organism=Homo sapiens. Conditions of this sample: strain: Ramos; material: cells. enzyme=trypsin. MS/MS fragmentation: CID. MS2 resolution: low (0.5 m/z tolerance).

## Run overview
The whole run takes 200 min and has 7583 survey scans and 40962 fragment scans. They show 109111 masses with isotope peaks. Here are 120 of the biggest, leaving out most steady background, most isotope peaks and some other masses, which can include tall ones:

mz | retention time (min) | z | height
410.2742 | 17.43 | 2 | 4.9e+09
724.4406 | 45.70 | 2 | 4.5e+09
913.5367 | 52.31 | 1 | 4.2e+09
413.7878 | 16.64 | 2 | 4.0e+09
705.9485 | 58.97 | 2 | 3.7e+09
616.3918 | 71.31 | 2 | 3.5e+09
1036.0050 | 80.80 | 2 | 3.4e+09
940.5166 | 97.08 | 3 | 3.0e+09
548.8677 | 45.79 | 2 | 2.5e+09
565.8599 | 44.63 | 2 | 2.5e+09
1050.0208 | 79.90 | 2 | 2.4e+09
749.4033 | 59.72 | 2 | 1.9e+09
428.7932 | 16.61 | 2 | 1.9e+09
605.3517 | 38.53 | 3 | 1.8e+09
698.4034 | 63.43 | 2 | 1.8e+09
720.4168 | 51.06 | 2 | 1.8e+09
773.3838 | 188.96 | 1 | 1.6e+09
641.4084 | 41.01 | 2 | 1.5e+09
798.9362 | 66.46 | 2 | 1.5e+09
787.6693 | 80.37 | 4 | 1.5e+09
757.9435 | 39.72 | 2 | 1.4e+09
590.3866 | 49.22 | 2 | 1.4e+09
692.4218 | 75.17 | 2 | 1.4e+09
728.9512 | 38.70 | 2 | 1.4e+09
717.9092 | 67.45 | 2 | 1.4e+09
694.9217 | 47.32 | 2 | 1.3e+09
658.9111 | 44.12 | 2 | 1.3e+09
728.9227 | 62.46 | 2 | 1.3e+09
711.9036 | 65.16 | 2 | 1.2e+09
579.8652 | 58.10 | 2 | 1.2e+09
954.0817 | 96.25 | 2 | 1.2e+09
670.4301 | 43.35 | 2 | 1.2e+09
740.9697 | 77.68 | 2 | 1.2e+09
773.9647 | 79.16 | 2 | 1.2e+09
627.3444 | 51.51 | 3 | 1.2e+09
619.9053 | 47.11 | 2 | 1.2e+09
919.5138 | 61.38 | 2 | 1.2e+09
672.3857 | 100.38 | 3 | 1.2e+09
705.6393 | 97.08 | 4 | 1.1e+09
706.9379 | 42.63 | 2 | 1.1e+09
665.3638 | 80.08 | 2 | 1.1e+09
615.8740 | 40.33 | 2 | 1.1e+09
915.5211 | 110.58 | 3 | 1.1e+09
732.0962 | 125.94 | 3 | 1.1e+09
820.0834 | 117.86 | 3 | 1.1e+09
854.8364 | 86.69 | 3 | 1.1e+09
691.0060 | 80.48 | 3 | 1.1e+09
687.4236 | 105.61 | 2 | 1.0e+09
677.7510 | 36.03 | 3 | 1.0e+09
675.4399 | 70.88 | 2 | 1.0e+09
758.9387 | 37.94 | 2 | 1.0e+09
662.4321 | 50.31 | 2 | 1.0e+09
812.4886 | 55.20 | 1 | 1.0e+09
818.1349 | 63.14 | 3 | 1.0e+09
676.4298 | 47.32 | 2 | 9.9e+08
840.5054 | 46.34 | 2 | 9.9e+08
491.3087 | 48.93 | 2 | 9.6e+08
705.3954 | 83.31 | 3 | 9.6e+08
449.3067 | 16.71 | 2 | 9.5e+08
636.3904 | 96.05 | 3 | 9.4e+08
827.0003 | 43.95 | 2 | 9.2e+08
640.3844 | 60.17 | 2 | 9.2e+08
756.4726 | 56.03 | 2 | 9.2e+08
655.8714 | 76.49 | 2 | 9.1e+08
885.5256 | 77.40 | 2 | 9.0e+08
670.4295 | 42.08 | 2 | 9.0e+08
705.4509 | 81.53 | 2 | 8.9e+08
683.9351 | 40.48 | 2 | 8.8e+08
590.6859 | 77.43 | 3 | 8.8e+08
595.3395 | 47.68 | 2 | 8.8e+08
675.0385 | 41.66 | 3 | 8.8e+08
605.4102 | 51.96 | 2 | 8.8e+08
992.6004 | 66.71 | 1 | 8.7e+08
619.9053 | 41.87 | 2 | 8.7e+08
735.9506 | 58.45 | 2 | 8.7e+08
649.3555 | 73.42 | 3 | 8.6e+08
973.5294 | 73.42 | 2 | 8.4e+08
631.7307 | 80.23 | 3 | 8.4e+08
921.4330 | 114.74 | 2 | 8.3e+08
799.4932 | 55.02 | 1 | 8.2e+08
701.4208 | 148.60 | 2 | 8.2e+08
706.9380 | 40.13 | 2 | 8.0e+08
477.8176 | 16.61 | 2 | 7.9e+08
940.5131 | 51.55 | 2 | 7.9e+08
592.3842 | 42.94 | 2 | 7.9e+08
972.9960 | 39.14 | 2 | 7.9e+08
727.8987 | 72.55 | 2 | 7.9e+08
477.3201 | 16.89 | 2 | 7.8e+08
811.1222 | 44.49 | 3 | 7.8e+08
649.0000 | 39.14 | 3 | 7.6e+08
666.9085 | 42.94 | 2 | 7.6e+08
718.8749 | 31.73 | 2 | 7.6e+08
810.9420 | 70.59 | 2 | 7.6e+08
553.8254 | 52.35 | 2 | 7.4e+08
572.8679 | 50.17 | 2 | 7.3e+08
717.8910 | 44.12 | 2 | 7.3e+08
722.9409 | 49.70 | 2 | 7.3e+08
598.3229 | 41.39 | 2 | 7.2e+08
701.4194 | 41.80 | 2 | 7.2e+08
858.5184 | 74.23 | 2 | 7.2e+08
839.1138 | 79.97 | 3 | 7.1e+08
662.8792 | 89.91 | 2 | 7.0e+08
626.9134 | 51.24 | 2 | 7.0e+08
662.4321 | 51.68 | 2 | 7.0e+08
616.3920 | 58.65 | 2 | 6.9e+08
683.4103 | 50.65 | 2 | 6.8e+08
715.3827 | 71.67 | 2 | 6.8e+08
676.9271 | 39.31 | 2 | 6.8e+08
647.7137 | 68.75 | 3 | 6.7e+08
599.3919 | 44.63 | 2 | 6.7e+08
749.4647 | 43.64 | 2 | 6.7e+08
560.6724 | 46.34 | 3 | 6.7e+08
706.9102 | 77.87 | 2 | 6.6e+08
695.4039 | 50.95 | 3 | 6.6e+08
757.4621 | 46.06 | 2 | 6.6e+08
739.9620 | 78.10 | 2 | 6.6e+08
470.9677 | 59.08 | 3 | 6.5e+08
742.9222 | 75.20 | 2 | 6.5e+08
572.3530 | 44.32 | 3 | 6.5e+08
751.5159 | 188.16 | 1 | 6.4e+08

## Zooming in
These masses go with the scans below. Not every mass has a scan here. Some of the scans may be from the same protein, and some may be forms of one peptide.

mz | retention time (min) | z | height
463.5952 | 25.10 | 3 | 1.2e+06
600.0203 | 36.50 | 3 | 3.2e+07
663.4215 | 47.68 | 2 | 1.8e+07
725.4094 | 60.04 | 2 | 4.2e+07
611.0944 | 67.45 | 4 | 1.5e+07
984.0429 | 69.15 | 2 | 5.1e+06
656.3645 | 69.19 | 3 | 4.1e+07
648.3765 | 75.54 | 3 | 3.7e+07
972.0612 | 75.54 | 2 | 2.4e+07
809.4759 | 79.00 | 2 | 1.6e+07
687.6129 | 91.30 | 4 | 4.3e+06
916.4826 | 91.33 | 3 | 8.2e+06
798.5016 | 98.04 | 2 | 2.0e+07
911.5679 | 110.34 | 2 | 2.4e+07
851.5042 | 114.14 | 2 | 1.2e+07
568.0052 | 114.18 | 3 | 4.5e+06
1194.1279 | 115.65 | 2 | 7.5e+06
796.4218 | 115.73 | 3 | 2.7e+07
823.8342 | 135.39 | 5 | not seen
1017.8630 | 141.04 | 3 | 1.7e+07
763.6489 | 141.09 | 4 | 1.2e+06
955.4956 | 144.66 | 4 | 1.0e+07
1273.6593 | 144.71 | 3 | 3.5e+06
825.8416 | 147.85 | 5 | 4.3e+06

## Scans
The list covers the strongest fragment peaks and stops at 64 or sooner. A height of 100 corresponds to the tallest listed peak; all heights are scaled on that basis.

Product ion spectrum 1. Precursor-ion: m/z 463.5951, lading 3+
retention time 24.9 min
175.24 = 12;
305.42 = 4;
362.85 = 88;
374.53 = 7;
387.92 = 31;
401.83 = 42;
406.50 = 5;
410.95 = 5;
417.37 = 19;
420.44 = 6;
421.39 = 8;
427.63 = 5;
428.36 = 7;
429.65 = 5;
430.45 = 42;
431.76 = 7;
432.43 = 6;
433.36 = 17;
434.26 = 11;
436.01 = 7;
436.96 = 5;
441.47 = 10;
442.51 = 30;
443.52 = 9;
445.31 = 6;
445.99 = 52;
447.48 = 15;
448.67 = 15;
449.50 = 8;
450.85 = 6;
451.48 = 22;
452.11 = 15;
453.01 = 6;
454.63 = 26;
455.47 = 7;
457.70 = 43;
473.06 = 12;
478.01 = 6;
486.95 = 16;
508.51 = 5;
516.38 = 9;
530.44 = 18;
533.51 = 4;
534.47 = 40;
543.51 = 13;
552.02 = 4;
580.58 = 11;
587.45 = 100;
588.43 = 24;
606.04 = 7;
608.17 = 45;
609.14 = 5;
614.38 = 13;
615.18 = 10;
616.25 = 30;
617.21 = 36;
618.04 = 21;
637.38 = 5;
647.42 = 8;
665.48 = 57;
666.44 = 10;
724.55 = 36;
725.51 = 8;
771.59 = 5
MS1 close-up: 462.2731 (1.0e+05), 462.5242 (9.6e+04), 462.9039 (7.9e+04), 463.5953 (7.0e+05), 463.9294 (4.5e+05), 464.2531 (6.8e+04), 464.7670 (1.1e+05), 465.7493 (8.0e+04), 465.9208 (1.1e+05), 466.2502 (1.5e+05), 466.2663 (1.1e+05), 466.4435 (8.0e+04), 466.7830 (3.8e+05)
Call: (+304.21)-QTMHGILER (99%)
From: Fructose-2,6-bisphosphatase TIGAR (TIGAR, Q9NQ88)
Peaks accounted for: y1 175.24 | y6²⁺ 362.85 | b4²⁺ 401.83 | y3 417.37 | y7²⁺ 428.36 | b5²⁺ 430.45 | b1 433.36 | precursor-H2O³⁺ 457.70 | b6²⁺ 486.95 | b2-H2O 516.38 | y4 530.44 | b2 534.47 | b7²⁺ 543.51 | y5 587.45 | y5+i 588.43 | b8²⁺ 608.17 | a3 637.38 | b3-H2O 647.42 | b3 665.48 | b3+i 666.44 | y6 724.55 | y6+i 725.51

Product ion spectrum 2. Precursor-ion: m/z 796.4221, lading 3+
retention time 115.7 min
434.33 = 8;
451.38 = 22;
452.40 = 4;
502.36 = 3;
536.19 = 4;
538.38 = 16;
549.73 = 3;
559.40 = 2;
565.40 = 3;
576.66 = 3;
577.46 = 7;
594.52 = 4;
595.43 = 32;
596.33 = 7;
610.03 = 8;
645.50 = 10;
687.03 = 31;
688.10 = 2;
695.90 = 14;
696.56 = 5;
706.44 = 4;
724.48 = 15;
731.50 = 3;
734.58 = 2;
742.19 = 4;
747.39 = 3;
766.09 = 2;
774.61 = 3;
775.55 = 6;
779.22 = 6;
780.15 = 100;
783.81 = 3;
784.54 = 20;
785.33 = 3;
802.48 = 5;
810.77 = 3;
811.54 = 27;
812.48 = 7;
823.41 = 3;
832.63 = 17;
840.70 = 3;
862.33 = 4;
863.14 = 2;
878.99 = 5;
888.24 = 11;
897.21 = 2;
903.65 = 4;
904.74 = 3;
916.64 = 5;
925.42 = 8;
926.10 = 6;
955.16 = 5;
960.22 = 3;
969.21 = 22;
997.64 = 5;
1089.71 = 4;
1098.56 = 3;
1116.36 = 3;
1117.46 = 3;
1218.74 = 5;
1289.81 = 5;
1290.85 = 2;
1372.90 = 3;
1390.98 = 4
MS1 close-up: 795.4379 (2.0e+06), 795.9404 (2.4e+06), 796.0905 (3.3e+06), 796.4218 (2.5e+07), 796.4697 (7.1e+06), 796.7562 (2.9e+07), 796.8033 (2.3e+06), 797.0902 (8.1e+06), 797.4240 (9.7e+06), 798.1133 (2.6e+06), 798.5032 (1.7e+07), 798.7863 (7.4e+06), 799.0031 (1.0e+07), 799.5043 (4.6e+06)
Call: (+304.21)-EPSLATWEATWSEGSK(+304.21) (99%)
From: LIM domain only protein 7 (LMO7, Q8WWI1)
Peaks accounted for: b1 434.33 | y1 451.38 | y1+i 452.40 | y2 538.38 | y3-H2O 577.46 | y3 595.43 | y3+i 596.33 | b9²⁺ 645.50 | b10-H2O²⁺ 687.03 | b10²⁺ 695.90 | y4-H2O 706.44 | y4 724.48 | b4 731.50 | b11-H2O²⁺ 780.15 | b5-H2O or y11-H2O²⁺ 784.54 | b5 802.48 | y5 811.54 | y5+i 812.48 | b12²⁺ 832.63 | b13-H2O²⁺ 888.24 | b6 903.65 | b15²⁺ 969.21 | y6 997.64 | b7 1089.71 | y7 1098.56 | b8 1218.74 | b9 1289.81 | b9+i 1290.85

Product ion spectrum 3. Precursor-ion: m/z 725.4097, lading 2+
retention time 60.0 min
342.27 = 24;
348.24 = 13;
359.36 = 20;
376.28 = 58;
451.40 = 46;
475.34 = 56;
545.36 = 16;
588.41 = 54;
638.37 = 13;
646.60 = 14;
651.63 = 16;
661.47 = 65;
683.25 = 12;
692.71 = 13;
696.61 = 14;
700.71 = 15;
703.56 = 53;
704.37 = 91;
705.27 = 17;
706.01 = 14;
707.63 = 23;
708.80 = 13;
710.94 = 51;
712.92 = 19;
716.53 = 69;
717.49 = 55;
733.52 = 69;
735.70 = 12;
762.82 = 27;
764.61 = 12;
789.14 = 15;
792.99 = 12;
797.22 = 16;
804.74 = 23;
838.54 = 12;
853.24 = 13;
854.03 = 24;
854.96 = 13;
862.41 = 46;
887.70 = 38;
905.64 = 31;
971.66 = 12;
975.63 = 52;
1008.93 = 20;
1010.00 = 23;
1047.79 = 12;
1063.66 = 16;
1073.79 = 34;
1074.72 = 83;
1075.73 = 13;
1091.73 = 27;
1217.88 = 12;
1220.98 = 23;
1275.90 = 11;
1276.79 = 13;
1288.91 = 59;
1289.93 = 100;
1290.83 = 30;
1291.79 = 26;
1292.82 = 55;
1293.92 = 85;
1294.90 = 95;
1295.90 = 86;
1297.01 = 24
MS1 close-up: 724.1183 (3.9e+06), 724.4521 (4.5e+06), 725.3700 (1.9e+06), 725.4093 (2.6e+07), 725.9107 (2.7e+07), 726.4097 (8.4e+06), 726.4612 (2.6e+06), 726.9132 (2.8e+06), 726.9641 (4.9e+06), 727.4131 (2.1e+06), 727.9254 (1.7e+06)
Call: (+304.21)-AVLESTWPSR (99%)
From: C-myc promoter-binding protein (DENND4A, Q7Z401)
Peaks accounted for: y3-NH3 342.27 | a1 348.24 | y3 359.36 | b1 376.28 | b2 475.34 | y4 545.36 | b3 588.41 | y5 646.60 | precursor-H2O²⁺ 716.53 | y6 733.52 | b5 804.74 | y7 862.41 | b6 905.64 | y8 975.63 | y9 1074.72 | y9+i 1075.73 | b7 1091.73 | b9 1275.90

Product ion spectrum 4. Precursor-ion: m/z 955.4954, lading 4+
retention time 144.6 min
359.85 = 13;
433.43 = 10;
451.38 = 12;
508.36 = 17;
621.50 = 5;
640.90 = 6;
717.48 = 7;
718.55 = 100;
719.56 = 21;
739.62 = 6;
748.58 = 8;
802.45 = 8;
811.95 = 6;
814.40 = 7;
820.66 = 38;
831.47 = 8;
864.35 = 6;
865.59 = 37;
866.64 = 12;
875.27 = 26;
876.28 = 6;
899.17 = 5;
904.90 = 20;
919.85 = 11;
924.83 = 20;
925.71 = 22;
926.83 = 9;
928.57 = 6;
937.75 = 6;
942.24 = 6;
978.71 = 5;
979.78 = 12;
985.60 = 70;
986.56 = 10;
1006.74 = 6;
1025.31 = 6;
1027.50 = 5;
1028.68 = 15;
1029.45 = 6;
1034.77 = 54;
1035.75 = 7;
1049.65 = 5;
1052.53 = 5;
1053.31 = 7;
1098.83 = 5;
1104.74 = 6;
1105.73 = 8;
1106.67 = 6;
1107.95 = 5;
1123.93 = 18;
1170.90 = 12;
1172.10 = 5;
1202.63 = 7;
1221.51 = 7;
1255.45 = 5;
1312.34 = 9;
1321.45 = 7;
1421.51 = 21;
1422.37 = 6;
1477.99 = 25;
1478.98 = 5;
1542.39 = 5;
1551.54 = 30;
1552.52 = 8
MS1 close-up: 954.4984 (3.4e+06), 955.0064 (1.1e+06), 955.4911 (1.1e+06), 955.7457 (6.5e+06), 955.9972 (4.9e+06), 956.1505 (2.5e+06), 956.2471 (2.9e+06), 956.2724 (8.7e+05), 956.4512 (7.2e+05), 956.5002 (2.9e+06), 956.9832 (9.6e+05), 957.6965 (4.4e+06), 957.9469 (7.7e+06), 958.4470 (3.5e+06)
Call: EADQK(+304.21)EQFSQGSPSNC(+57.02)LETSLAEIFPLGK(+304.21) (99%)
From: Fructose-2,6-bisphosphatase TIGAR (TIGAR, Q9NQ88)
Peaks accounted for: y4²⁺ 359.85 | y5²⁺ or y1-H2O 433.43 | y1 451.38 | y2 508.36 | y3 621.50 | b8²⁺ 640.90 | y4 718.55 | y4+i 719.56 | b10²⁺ 748.58 | b12²⁺ 820.66 | y5 865.59 | y5+i 866.64 | y6 978.71 | b16²⁺ 1049.65 | b18²⁺ 1170.90 | b21-H2O²⁺ 1312.34 | b21²⁺ 1321.45 | b23²⁺ 1421.51 | b24²⁺ 1477.99 | b25-H2O²⁺ 1542.39 | b25²⁺ 1551.54

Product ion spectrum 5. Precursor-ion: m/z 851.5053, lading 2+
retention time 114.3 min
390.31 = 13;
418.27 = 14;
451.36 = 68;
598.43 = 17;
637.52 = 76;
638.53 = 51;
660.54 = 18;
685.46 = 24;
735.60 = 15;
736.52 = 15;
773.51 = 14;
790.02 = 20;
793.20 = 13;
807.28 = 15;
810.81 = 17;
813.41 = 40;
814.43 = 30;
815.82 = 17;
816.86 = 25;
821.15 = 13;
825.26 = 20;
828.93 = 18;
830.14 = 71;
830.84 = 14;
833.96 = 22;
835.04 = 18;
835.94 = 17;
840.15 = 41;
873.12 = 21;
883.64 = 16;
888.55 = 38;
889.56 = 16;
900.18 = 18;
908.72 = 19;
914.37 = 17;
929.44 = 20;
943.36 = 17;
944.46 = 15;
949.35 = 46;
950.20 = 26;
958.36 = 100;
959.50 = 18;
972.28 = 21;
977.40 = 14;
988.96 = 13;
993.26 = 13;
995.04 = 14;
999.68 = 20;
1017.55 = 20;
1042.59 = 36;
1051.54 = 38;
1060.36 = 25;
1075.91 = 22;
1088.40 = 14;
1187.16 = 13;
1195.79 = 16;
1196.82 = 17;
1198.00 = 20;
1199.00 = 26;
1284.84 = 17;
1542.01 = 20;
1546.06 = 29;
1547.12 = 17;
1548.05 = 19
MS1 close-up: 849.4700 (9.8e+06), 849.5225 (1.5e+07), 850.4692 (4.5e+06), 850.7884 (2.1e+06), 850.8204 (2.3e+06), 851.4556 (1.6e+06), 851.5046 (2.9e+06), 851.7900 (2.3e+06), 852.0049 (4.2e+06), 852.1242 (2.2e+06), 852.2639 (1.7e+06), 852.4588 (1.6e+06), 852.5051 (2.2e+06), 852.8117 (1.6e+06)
Call: (+304.21)-LIELDESFK(+304.21) (99%)
From: C-myc promoter-binding protein (DENND4A, Q7Z401)
Peaks accounted for: a1 390.31 | b1 418.27 | y1 451.36 | y2 598.43 | b3 660.54 | y3 685.46 | b4 773.51 | b5 888.55 | b5+i 889.56 | y5 929.44 | b6-H2O 999.68 | b6 1017.55 | y6 1042.59 | y8 1284.84

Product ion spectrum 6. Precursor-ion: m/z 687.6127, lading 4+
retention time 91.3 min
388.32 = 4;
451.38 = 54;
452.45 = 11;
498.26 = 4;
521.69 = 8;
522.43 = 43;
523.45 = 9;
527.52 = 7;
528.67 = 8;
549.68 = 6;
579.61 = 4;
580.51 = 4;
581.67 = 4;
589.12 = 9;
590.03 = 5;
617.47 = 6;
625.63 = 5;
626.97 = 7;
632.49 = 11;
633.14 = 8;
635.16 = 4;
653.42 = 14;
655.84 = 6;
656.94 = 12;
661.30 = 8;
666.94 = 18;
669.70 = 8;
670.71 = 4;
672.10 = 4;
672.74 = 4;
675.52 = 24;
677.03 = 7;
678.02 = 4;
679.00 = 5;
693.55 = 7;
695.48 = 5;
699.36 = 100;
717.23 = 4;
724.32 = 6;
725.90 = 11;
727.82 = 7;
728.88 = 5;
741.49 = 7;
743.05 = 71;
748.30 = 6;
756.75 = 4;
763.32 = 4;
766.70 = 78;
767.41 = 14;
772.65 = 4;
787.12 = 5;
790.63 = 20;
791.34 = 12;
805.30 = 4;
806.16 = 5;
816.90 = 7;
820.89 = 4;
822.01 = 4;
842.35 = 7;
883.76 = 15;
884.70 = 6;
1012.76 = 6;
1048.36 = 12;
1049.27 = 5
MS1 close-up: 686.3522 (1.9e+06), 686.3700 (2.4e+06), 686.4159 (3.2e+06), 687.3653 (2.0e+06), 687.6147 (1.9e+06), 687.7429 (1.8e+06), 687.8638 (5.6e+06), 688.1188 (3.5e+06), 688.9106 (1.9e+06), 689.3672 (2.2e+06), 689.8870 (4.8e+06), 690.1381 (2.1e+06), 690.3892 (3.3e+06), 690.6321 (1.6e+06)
Call: (+304.21)-FSYNDSK(+304.21)EWEEAMAK(+304.21) (99%)
From: LIM domain only protein 7 (LMO7, Q8WWI1)
Peaks accounted for: y1 451.38 | y2 522.43 | y2+i 523.45 | y3 653.42 | b7²⁺ 725.90 | b8²⁺ 790.63 | b9²⁺ 883.76 | b12²⁺ 1048.36

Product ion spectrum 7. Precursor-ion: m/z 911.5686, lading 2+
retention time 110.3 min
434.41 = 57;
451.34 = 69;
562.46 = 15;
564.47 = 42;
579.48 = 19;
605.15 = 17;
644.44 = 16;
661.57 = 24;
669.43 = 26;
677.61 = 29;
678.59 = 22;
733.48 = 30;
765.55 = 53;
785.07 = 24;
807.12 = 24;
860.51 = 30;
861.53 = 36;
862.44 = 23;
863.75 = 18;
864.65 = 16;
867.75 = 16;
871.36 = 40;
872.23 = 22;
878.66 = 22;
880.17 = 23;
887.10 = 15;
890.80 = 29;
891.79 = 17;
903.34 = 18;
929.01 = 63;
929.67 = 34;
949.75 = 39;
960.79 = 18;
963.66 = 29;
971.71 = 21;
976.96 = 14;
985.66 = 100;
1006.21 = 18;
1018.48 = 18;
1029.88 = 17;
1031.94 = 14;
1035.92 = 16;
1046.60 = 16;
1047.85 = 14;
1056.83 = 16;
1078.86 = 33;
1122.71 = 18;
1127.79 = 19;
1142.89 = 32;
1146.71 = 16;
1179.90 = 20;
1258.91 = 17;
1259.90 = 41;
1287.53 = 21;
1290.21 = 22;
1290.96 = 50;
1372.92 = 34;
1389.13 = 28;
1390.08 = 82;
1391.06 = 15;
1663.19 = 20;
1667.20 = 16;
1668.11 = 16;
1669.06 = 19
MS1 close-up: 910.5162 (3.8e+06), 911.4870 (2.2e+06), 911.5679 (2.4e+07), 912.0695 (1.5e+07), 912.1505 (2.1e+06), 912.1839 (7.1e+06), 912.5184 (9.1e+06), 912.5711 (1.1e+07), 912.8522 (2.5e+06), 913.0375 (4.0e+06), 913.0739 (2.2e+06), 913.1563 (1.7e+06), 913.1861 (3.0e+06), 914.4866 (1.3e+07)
Call: (+304.21)-EPITDVSVIIK(+304.21) (99%)
From: C-myc promoter-binding protein (DENND4A, Q7Z401)
Peaks accounted for: b1 434.41 | y1 451.34 | y2 564.47 | b3 644.44 | y3 677.61 | b5 860.51 | y5 863.75 | b7 1046.60 | b8-H2O 1127.79 | b9 1258.91

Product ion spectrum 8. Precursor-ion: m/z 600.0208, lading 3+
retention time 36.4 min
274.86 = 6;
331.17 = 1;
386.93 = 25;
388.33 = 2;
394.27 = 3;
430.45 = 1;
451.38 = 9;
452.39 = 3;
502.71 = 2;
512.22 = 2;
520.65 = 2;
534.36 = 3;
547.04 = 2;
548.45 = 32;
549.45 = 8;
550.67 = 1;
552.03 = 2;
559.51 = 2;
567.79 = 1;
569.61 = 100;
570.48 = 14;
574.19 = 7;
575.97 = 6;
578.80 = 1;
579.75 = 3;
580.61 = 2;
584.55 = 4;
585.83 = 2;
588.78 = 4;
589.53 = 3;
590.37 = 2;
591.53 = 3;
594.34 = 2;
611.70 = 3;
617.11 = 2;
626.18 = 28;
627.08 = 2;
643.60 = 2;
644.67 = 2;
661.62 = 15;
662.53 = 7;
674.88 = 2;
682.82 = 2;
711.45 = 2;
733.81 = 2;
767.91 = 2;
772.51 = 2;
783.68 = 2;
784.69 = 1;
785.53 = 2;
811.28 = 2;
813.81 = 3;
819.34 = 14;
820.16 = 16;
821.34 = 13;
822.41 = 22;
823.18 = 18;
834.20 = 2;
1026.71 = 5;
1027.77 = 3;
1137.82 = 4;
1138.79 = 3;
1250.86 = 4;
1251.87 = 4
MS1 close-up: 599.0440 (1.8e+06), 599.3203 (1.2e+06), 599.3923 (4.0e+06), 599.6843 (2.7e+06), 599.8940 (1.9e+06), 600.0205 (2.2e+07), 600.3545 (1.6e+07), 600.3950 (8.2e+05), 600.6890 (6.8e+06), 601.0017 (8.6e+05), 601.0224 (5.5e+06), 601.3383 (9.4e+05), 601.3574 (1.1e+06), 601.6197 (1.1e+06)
Call: (+304.21)-RPVDSYDIPK(+304.21) (99%)
From: LIM domain only protein 7 (LMO7, Q8WWI1)
Peaks accounted for: y2²⁺ 274.86 | b4²⁺ 386.93 | y1 451.38 | y1+i 452.39 | y2 548.45 | y2+i 549.45 | b7²⁺ 569.61 | precursor-H2O³⁺ 594.34 | b8-H2O²⁺ 617.11 | b8²⁺ 626.18 | y3 661.62 | y3+i 662.53 | y6 1026.71 | y6+i 1027.77 | b7 1137.82 | b7+i 1138.79 | b8 1250.86

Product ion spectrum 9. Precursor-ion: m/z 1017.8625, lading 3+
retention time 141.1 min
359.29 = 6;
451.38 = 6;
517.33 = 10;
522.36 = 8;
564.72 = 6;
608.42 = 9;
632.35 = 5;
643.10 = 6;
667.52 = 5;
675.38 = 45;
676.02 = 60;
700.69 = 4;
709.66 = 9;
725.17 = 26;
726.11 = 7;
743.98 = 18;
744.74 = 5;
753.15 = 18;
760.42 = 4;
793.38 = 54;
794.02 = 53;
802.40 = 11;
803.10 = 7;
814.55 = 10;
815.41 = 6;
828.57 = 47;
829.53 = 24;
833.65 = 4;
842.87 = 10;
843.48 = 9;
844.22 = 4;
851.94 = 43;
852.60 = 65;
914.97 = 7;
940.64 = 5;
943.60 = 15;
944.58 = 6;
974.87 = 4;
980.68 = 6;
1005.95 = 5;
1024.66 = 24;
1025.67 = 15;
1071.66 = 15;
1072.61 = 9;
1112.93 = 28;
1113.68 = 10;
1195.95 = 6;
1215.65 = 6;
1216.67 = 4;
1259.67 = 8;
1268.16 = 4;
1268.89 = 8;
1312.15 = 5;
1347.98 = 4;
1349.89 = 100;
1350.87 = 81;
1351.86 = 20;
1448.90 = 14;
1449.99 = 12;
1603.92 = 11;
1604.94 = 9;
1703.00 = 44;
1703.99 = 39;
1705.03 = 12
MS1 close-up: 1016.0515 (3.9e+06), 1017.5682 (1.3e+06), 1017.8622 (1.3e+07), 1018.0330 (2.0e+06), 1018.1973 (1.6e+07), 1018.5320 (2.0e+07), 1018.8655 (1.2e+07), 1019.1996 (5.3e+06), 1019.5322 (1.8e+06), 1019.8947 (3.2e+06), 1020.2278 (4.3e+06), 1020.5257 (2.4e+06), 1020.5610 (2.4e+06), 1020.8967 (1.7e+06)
Call: (+304.21)-SQFFEQGSSDSVVPDLPVPTISAPSR (90%)
From: LIM domain only protein 7 (LMO7, Q8WWI1)
Peaks accounted for: y3 359.29 | y5 517.33 | b8²⁺ 608.42 | b3 667.52 | y13²⁺ 675.38 | b10²⁺ 709.66 | y14²⁺ 725.17 | b11²⁺ 753.15 | b4 814.55 | b4+i 815.41 | y8 828.57 | y8+i 829.53 | b13²⁺ 851.94 | b5 943.60 | b5+i 944.58 | y10 1024.66 | y10+i 1025.67 | b6 1071.66 | b6+i 1072.61 | b18²⁺ 1112.93 | b8 1215.65 | b8+i 1216.67 | b21²⁺ 1268.16 | y13 1349.89 | y13+i 1350.87 | y14 1448.90 | y14+i 1449.99 | b12 1603.92 | b12+i 1604.94 | b13 1703.00 | b13+i 1703.99

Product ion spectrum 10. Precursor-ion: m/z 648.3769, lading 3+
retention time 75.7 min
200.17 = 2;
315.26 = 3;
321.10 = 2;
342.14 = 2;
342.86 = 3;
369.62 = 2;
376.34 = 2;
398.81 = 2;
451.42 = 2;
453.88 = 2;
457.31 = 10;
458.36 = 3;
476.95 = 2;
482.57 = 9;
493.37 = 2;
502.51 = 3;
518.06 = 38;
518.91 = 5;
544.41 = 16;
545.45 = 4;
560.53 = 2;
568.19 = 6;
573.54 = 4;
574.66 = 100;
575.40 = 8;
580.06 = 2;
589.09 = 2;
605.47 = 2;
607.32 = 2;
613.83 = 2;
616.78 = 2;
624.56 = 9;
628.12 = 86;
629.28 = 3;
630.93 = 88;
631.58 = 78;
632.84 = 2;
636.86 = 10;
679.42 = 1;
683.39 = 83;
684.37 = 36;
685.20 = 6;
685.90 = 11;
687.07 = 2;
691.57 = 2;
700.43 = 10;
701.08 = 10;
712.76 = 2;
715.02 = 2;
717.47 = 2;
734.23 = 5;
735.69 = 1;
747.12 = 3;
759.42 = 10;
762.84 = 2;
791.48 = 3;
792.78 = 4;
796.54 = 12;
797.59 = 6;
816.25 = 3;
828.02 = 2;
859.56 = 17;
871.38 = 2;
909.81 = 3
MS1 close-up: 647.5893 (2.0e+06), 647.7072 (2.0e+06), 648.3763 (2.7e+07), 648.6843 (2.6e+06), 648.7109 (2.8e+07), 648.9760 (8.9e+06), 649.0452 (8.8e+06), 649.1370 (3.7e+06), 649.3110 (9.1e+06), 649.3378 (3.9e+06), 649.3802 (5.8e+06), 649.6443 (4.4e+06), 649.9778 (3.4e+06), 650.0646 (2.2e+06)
Call: (+304.21)-APAPPPAGALLPEPGQR (99%)
From: Homeobox protein Hox-B4 (HOXB4, P17483)
Peaks accounted for: y4 457.31 | y4+i 458.36 | b8²⁺ 482.57 | b9²⁺ 518.06 | b3 544.41 | b3+i 545.45 | b10²⁺ 574.66 | b11²⁺ 630.93 | y6 683.39 | y6+i 684.37 | y14²⁺ 700.43 | y7 796.54 | y7+i 797.59

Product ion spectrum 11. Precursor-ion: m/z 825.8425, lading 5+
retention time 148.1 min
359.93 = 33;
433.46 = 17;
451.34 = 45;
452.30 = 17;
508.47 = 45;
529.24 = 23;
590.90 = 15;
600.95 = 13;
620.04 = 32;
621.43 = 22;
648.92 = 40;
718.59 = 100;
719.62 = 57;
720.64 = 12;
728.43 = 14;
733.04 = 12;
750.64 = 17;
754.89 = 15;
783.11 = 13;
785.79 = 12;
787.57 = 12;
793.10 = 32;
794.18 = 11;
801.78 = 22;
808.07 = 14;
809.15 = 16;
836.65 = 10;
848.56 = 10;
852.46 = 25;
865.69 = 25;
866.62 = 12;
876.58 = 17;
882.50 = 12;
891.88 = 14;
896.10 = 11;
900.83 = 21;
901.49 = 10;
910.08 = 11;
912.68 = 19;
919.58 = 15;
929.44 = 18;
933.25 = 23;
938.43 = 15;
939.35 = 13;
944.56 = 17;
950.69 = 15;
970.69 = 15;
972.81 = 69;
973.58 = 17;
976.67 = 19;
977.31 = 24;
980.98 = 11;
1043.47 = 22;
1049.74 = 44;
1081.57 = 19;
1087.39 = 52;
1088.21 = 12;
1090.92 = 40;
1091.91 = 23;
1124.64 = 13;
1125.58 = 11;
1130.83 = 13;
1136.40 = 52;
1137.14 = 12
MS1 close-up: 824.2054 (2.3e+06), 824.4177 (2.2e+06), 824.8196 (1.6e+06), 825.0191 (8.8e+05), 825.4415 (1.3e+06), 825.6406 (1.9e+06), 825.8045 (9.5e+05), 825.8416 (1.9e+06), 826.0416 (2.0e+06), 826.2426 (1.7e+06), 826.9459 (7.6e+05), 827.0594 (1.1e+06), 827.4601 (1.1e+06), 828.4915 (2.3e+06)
Call: (+304.21)-EADQK(+304.21)EQFSQGSPSNC(+57.02)LETSLAEIFPLGK(+304.21) at M+2 (95%)
From: Fructose-2,6-bisphosphatase TIGAR (TIGAR, Q9NQ88)
Peaks accounted for: y4²⁺ 359.93 | y5²⁺ or y1-H2O 433.46 | y1 451.34 | y1+i 452.30 | y2 508.47 | b5²⁺ 590.90 | y3 621.43 | y4 718.59 | y4+i 719.62 | b8²⁺ 793.10 | b9²⁺ 836.65 | y5-NH3 848.56 | y5 865.69 | y5+i 866.62 | b10²⁺ 900.83 | b12²⁺ 972.81 | y17²⁺ 1090.92

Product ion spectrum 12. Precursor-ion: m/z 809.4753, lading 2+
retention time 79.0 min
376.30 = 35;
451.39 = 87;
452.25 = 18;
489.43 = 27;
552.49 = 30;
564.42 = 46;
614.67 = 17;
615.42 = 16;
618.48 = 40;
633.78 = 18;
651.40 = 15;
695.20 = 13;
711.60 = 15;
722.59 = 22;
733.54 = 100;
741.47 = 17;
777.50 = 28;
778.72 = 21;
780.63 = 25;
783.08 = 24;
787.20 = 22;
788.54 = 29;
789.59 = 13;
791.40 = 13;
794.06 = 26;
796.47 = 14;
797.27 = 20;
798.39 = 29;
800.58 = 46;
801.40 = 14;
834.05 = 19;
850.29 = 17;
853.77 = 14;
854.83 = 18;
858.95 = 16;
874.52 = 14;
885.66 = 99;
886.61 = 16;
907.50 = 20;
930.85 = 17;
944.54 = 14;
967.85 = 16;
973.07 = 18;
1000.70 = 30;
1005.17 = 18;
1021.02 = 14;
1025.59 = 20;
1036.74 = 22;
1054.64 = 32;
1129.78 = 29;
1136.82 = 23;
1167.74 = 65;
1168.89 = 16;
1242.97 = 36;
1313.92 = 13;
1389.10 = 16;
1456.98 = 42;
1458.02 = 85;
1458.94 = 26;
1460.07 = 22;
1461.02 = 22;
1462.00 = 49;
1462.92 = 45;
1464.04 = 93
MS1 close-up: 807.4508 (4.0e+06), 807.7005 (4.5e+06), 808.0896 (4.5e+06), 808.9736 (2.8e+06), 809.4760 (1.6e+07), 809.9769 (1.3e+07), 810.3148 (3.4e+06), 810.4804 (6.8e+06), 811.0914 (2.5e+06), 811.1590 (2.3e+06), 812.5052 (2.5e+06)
Call: (+304.21)-ALEDSSFLK(+304.21) (99%)
From: LIM domain only protein 7 (LMO7, Q8WWI1)
Peaks accounted for: b1 376.30 | y1 451.39 | y1+i 452.25 | b2 489.43 | y2 564.42 | b3 618.48 | y3 711.60 | b4 733.54 | y4-H2O 780.63 | precursor-H2O²⁺ 800.58 | y5 885.66 | y5+i 886.61 | b6 907.50 | y6 1000.70 | b7 1054.64 | y7 1129.78 | b8 1167.74 | b8+i 1168.89 | y8 1242.97

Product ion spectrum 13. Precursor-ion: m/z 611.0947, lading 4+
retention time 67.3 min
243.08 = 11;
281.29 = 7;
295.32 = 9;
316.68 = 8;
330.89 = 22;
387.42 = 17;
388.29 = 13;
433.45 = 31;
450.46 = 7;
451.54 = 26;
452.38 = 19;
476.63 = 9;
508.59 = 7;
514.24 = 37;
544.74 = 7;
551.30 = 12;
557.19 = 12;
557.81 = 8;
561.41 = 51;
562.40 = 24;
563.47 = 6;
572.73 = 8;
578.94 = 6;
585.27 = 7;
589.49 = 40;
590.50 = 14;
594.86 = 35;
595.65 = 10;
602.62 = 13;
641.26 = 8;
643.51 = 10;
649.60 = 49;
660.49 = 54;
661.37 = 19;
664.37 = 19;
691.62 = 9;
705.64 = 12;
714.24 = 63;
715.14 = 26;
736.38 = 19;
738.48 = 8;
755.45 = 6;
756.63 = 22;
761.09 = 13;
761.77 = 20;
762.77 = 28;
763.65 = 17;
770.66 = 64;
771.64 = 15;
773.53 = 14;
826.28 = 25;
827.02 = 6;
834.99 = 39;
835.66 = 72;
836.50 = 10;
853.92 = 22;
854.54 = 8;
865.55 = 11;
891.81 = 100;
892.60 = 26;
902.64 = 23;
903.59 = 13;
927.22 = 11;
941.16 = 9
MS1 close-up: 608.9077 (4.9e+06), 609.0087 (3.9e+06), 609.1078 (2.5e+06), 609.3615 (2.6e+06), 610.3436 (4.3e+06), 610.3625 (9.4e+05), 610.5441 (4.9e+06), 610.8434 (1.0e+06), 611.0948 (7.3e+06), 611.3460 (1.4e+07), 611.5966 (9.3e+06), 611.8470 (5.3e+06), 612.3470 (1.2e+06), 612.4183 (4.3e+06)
Call: (+304.21)-QQVLELEK(+304.21)EFHYNR (99%)
From: Homeobox protein Hox-B4 (HOXB4, P17483) (or a close relative)
Peaks accounted for: b2²⁺ 281.29 | y4²⁺ 295.32 | y9³⁺ 514.24 | b2 561.41 | b2+i 562.40 | y4 589.49 | y4+i 590.50 | y11³⁺ 594.86 | b3-NH3 643.51 | y7²⁺ 649.60 | b3 660.49 | b3+i 661.37 | y8²⁺ 714.24 | y5 736.38 | b4-NH3 or b13³⁺ 756.63 | y9²⁺ 770.66 | b4 773.53 | y10²⁺ 834.99 | b9²⁺ 853.92 | y6 865.55 | y11²⁺ 891.81 | b5 902.64 | b5+i 903.59 | b10²⁺ 927.22 | y12²⁺ 941.16

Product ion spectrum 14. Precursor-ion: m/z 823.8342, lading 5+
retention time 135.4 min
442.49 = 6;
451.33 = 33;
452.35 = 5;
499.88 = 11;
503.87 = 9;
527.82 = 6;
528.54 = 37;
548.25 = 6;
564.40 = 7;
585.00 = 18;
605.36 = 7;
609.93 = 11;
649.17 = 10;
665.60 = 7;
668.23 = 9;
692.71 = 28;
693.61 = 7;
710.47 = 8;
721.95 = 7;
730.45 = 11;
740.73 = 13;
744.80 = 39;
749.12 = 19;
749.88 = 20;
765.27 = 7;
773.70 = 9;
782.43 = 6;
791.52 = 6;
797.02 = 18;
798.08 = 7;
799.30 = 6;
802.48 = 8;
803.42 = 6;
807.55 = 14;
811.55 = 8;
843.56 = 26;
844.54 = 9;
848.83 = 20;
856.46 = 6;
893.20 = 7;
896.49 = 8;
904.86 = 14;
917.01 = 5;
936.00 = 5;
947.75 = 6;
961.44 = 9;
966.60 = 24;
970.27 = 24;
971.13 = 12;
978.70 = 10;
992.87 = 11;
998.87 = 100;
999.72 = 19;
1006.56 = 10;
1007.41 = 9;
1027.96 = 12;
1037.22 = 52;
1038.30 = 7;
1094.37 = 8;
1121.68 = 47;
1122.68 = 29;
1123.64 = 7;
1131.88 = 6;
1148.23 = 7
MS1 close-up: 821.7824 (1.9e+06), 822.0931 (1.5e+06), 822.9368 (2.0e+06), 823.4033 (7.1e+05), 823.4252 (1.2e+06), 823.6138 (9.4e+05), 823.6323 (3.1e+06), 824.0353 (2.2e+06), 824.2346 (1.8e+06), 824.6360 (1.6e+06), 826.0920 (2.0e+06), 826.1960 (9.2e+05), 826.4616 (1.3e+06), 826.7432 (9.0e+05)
Call: (+304.21)-YFDLYDPPPDVSC(+57.02)VDVDTNTISQIGDK(+304.21)K(+304.21) at M+1 (98%)
From: C-myc promoter-binding protein (DENND4A, Q7Z401)
Peaks accounted for: y2²⁺ 442.49 | y1 451.33 | y1+i 452.35 | y4²⁺ 528.54 | y5²⁺ 585.00 | y6²⁺ 649.17 | y7²⁺ 692.71 | b3 730.45 | y8²⁺ 749.12 | b4 843.56 | b4+i 844.54 | y21³⁺ 966.60 | y3 998.87 | y3+i 999.72 | b5 1006.56 | y23³⁺ 1037.22 | b16²⁺ 1094.37 | b6 1121.68 | b6+i 1122.68

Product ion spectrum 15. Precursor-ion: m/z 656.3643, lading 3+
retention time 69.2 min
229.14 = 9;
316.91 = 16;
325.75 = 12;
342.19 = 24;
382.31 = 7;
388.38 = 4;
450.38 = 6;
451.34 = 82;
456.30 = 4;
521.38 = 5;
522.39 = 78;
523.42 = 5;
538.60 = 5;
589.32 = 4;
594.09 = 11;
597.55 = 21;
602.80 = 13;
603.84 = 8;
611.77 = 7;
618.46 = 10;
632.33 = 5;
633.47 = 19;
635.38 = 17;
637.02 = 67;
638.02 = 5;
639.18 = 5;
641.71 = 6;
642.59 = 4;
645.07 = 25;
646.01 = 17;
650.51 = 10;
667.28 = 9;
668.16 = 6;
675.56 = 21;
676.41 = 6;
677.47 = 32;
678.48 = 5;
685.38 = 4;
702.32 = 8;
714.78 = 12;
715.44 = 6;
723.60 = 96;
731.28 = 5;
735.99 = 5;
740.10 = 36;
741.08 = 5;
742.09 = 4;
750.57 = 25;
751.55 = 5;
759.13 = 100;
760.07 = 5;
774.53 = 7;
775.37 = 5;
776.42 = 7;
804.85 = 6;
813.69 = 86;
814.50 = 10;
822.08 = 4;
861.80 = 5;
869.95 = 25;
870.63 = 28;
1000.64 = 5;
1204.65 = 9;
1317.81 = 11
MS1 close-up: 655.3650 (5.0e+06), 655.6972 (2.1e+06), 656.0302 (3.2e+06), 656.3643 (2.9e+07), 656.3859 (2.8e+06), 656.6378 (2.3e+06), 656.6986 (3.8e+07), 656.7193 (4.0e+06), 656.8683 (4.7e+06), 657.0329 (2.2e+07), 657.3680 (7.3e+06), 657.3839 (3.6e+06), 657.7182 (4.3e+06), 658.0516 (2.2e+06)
Call: NNLFERPEGFLQAK(+304.21) (99%)
From: C-myc promoter-binding protein (DENND4A, Q7Z401)
Peaks accounted for: b2 229.14 | y3²⁺ 325.75 | b3 342.19 | y4²⁺ 382.31 | y1 451.34 | y2 522.39 | y2+i 523.42 | b10-H2O²⁺ 594.09 | y8²⁺ 597.55 | b10²⁺ 602.80 | y13³⁺ or b5 618.46 | y3-H2O 632.33 | y3-NH3 633.47 | y9²⁺ 675.56 | b12-H2O²⁺ or b12-NH3²⁺ 714.78 | b12²⁺ 723.60 | y10²⁺ 740.10 | b13²⁺ 759.13 | b6 774.53 | y11²⁺ 813.69 | y12²⁺ 869.95 | b8 1000.64 | b10 1204.65 | b11 1317.81

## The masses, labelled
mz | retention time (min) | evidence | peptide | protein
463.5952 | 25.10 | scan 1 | (+304.21)-QTMHGILER | TIGAR
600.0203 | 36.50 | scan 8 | (+304.21)-RPVDSYDIPK(+304.21) | LMO7
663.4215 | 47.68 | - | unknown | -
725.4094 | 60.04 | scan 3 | (+304.21)-AVLESTWPSR | DENND4A
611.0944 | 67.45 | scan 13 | (+304.21)-QQVLELEK(+304.21)EFHYNR | HOXB4 (or a close relative)
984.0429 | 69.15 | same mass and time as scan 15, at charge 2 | NNLFERPEGFLQAK(+304.21) | DENND4A
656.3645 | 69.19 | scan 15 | NNLFERPEGFLQAK(+304.21) | DENND4A
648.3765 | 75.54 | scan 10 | (+304.21)-APAPPPAGALLPEPGQR | HOXB4
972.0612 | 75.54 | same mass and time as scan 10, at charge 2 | (+304.21)-APAPPPAGALLPEPGQR | HOXB4
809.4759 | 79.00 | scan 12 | (+304.21)-ALEDSSFLK(+304.21) | LMO7
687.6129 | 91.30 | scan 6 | (+304.21)-FSYNDSK(+304.21)EWEEAMAK(+304.21) | LMO7
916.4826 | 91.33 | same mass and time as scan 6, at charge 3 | (+304.21)-FSYNDSK(+304.21)EWEEAMAK(+304.21) | LMO7
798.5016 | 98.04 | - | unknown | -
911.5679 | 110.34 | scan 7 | (+304.21)-EPITDVSVIIK(+304.21) | DENND4A
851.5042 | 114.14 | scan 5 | (+304.21)-LIELDESFK(+304.21) | DENND4A
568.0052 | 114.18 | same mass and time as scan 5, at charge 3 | (+304.21)-LIELDESFK(+304.21) | DENND4A
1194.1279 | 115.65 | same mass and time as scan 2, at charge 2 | (+304.21)-EPSLATWEATWSEGSK(+304.21) | LMO7
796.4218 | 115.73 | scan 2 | (+304.21)-EPSLATWEATWSEGSK(+304.21) | LMO7
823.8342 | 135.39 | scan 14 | (+304.21)-YFDLYDPPPDVSC(+57.02)VDVDTNTISQIGDK(+304.21)K(+304.21) at M+1 | DENND4A
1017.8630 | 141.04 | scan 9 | (+304.21)-SQFFEQGSSDSVVPDLPVPTISAPSR | LMO7
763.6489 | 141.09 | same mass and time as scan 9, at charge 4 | (+304.21)-SQFFEQGSSDSVVPDLPVPTISAPSR | LMO7
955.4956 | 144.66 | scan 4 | EADQK(+304.21)EQFSQGSPSNC(+57.02)LETSLAEIFPLGK(+304.21) | TIGAR
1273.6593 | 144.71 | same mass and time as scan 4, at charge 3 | EADQK(+304.21)EQFSQGSPSNC(+57.02)LETSLAEIFPLGK(+304.21) | TIGAR
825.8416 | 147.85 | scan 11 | (+304.21)-EADQK(+304.21)EQFSQGSPSNC(+57.02)LETSLAEIFPLGK(+304.21) at M+2 | TIGAR

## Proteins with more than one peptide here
- Scans 1, 4 and 11: 2 peptides of Fructose-2,6-bisphosphatase TIGAR (TIGAR, Q9NQ88). These scans cover residues 64-72 and 146-174 of its 270 residues.
- Scans 2, 6, 8, 9 and 12: 5 peptides of LIM domain only protein 7 (LMO7, Q8WWI1). These scans cover residues 207-215, 1096-1110, 1197-1222, 1293-1308 and 1396-1405 of its 1683 residues.
- Scans 3, 5, 7, 14 and 15: 5 peptides of C-myc promoter-binding protein (DENND4A, Q7Z401). These scans cover residues 43-53, 474-501, 662-670, 705-718 and 854-863 of its 1863 residues.
- Scans 10 and 13: 2 peptides of Homeobox protein Hox-B4 (HOXB4, P17483). These scans cover residues 93-109 and 172-185 of its 251 residues. 1 of the peptides could also come from a close relative.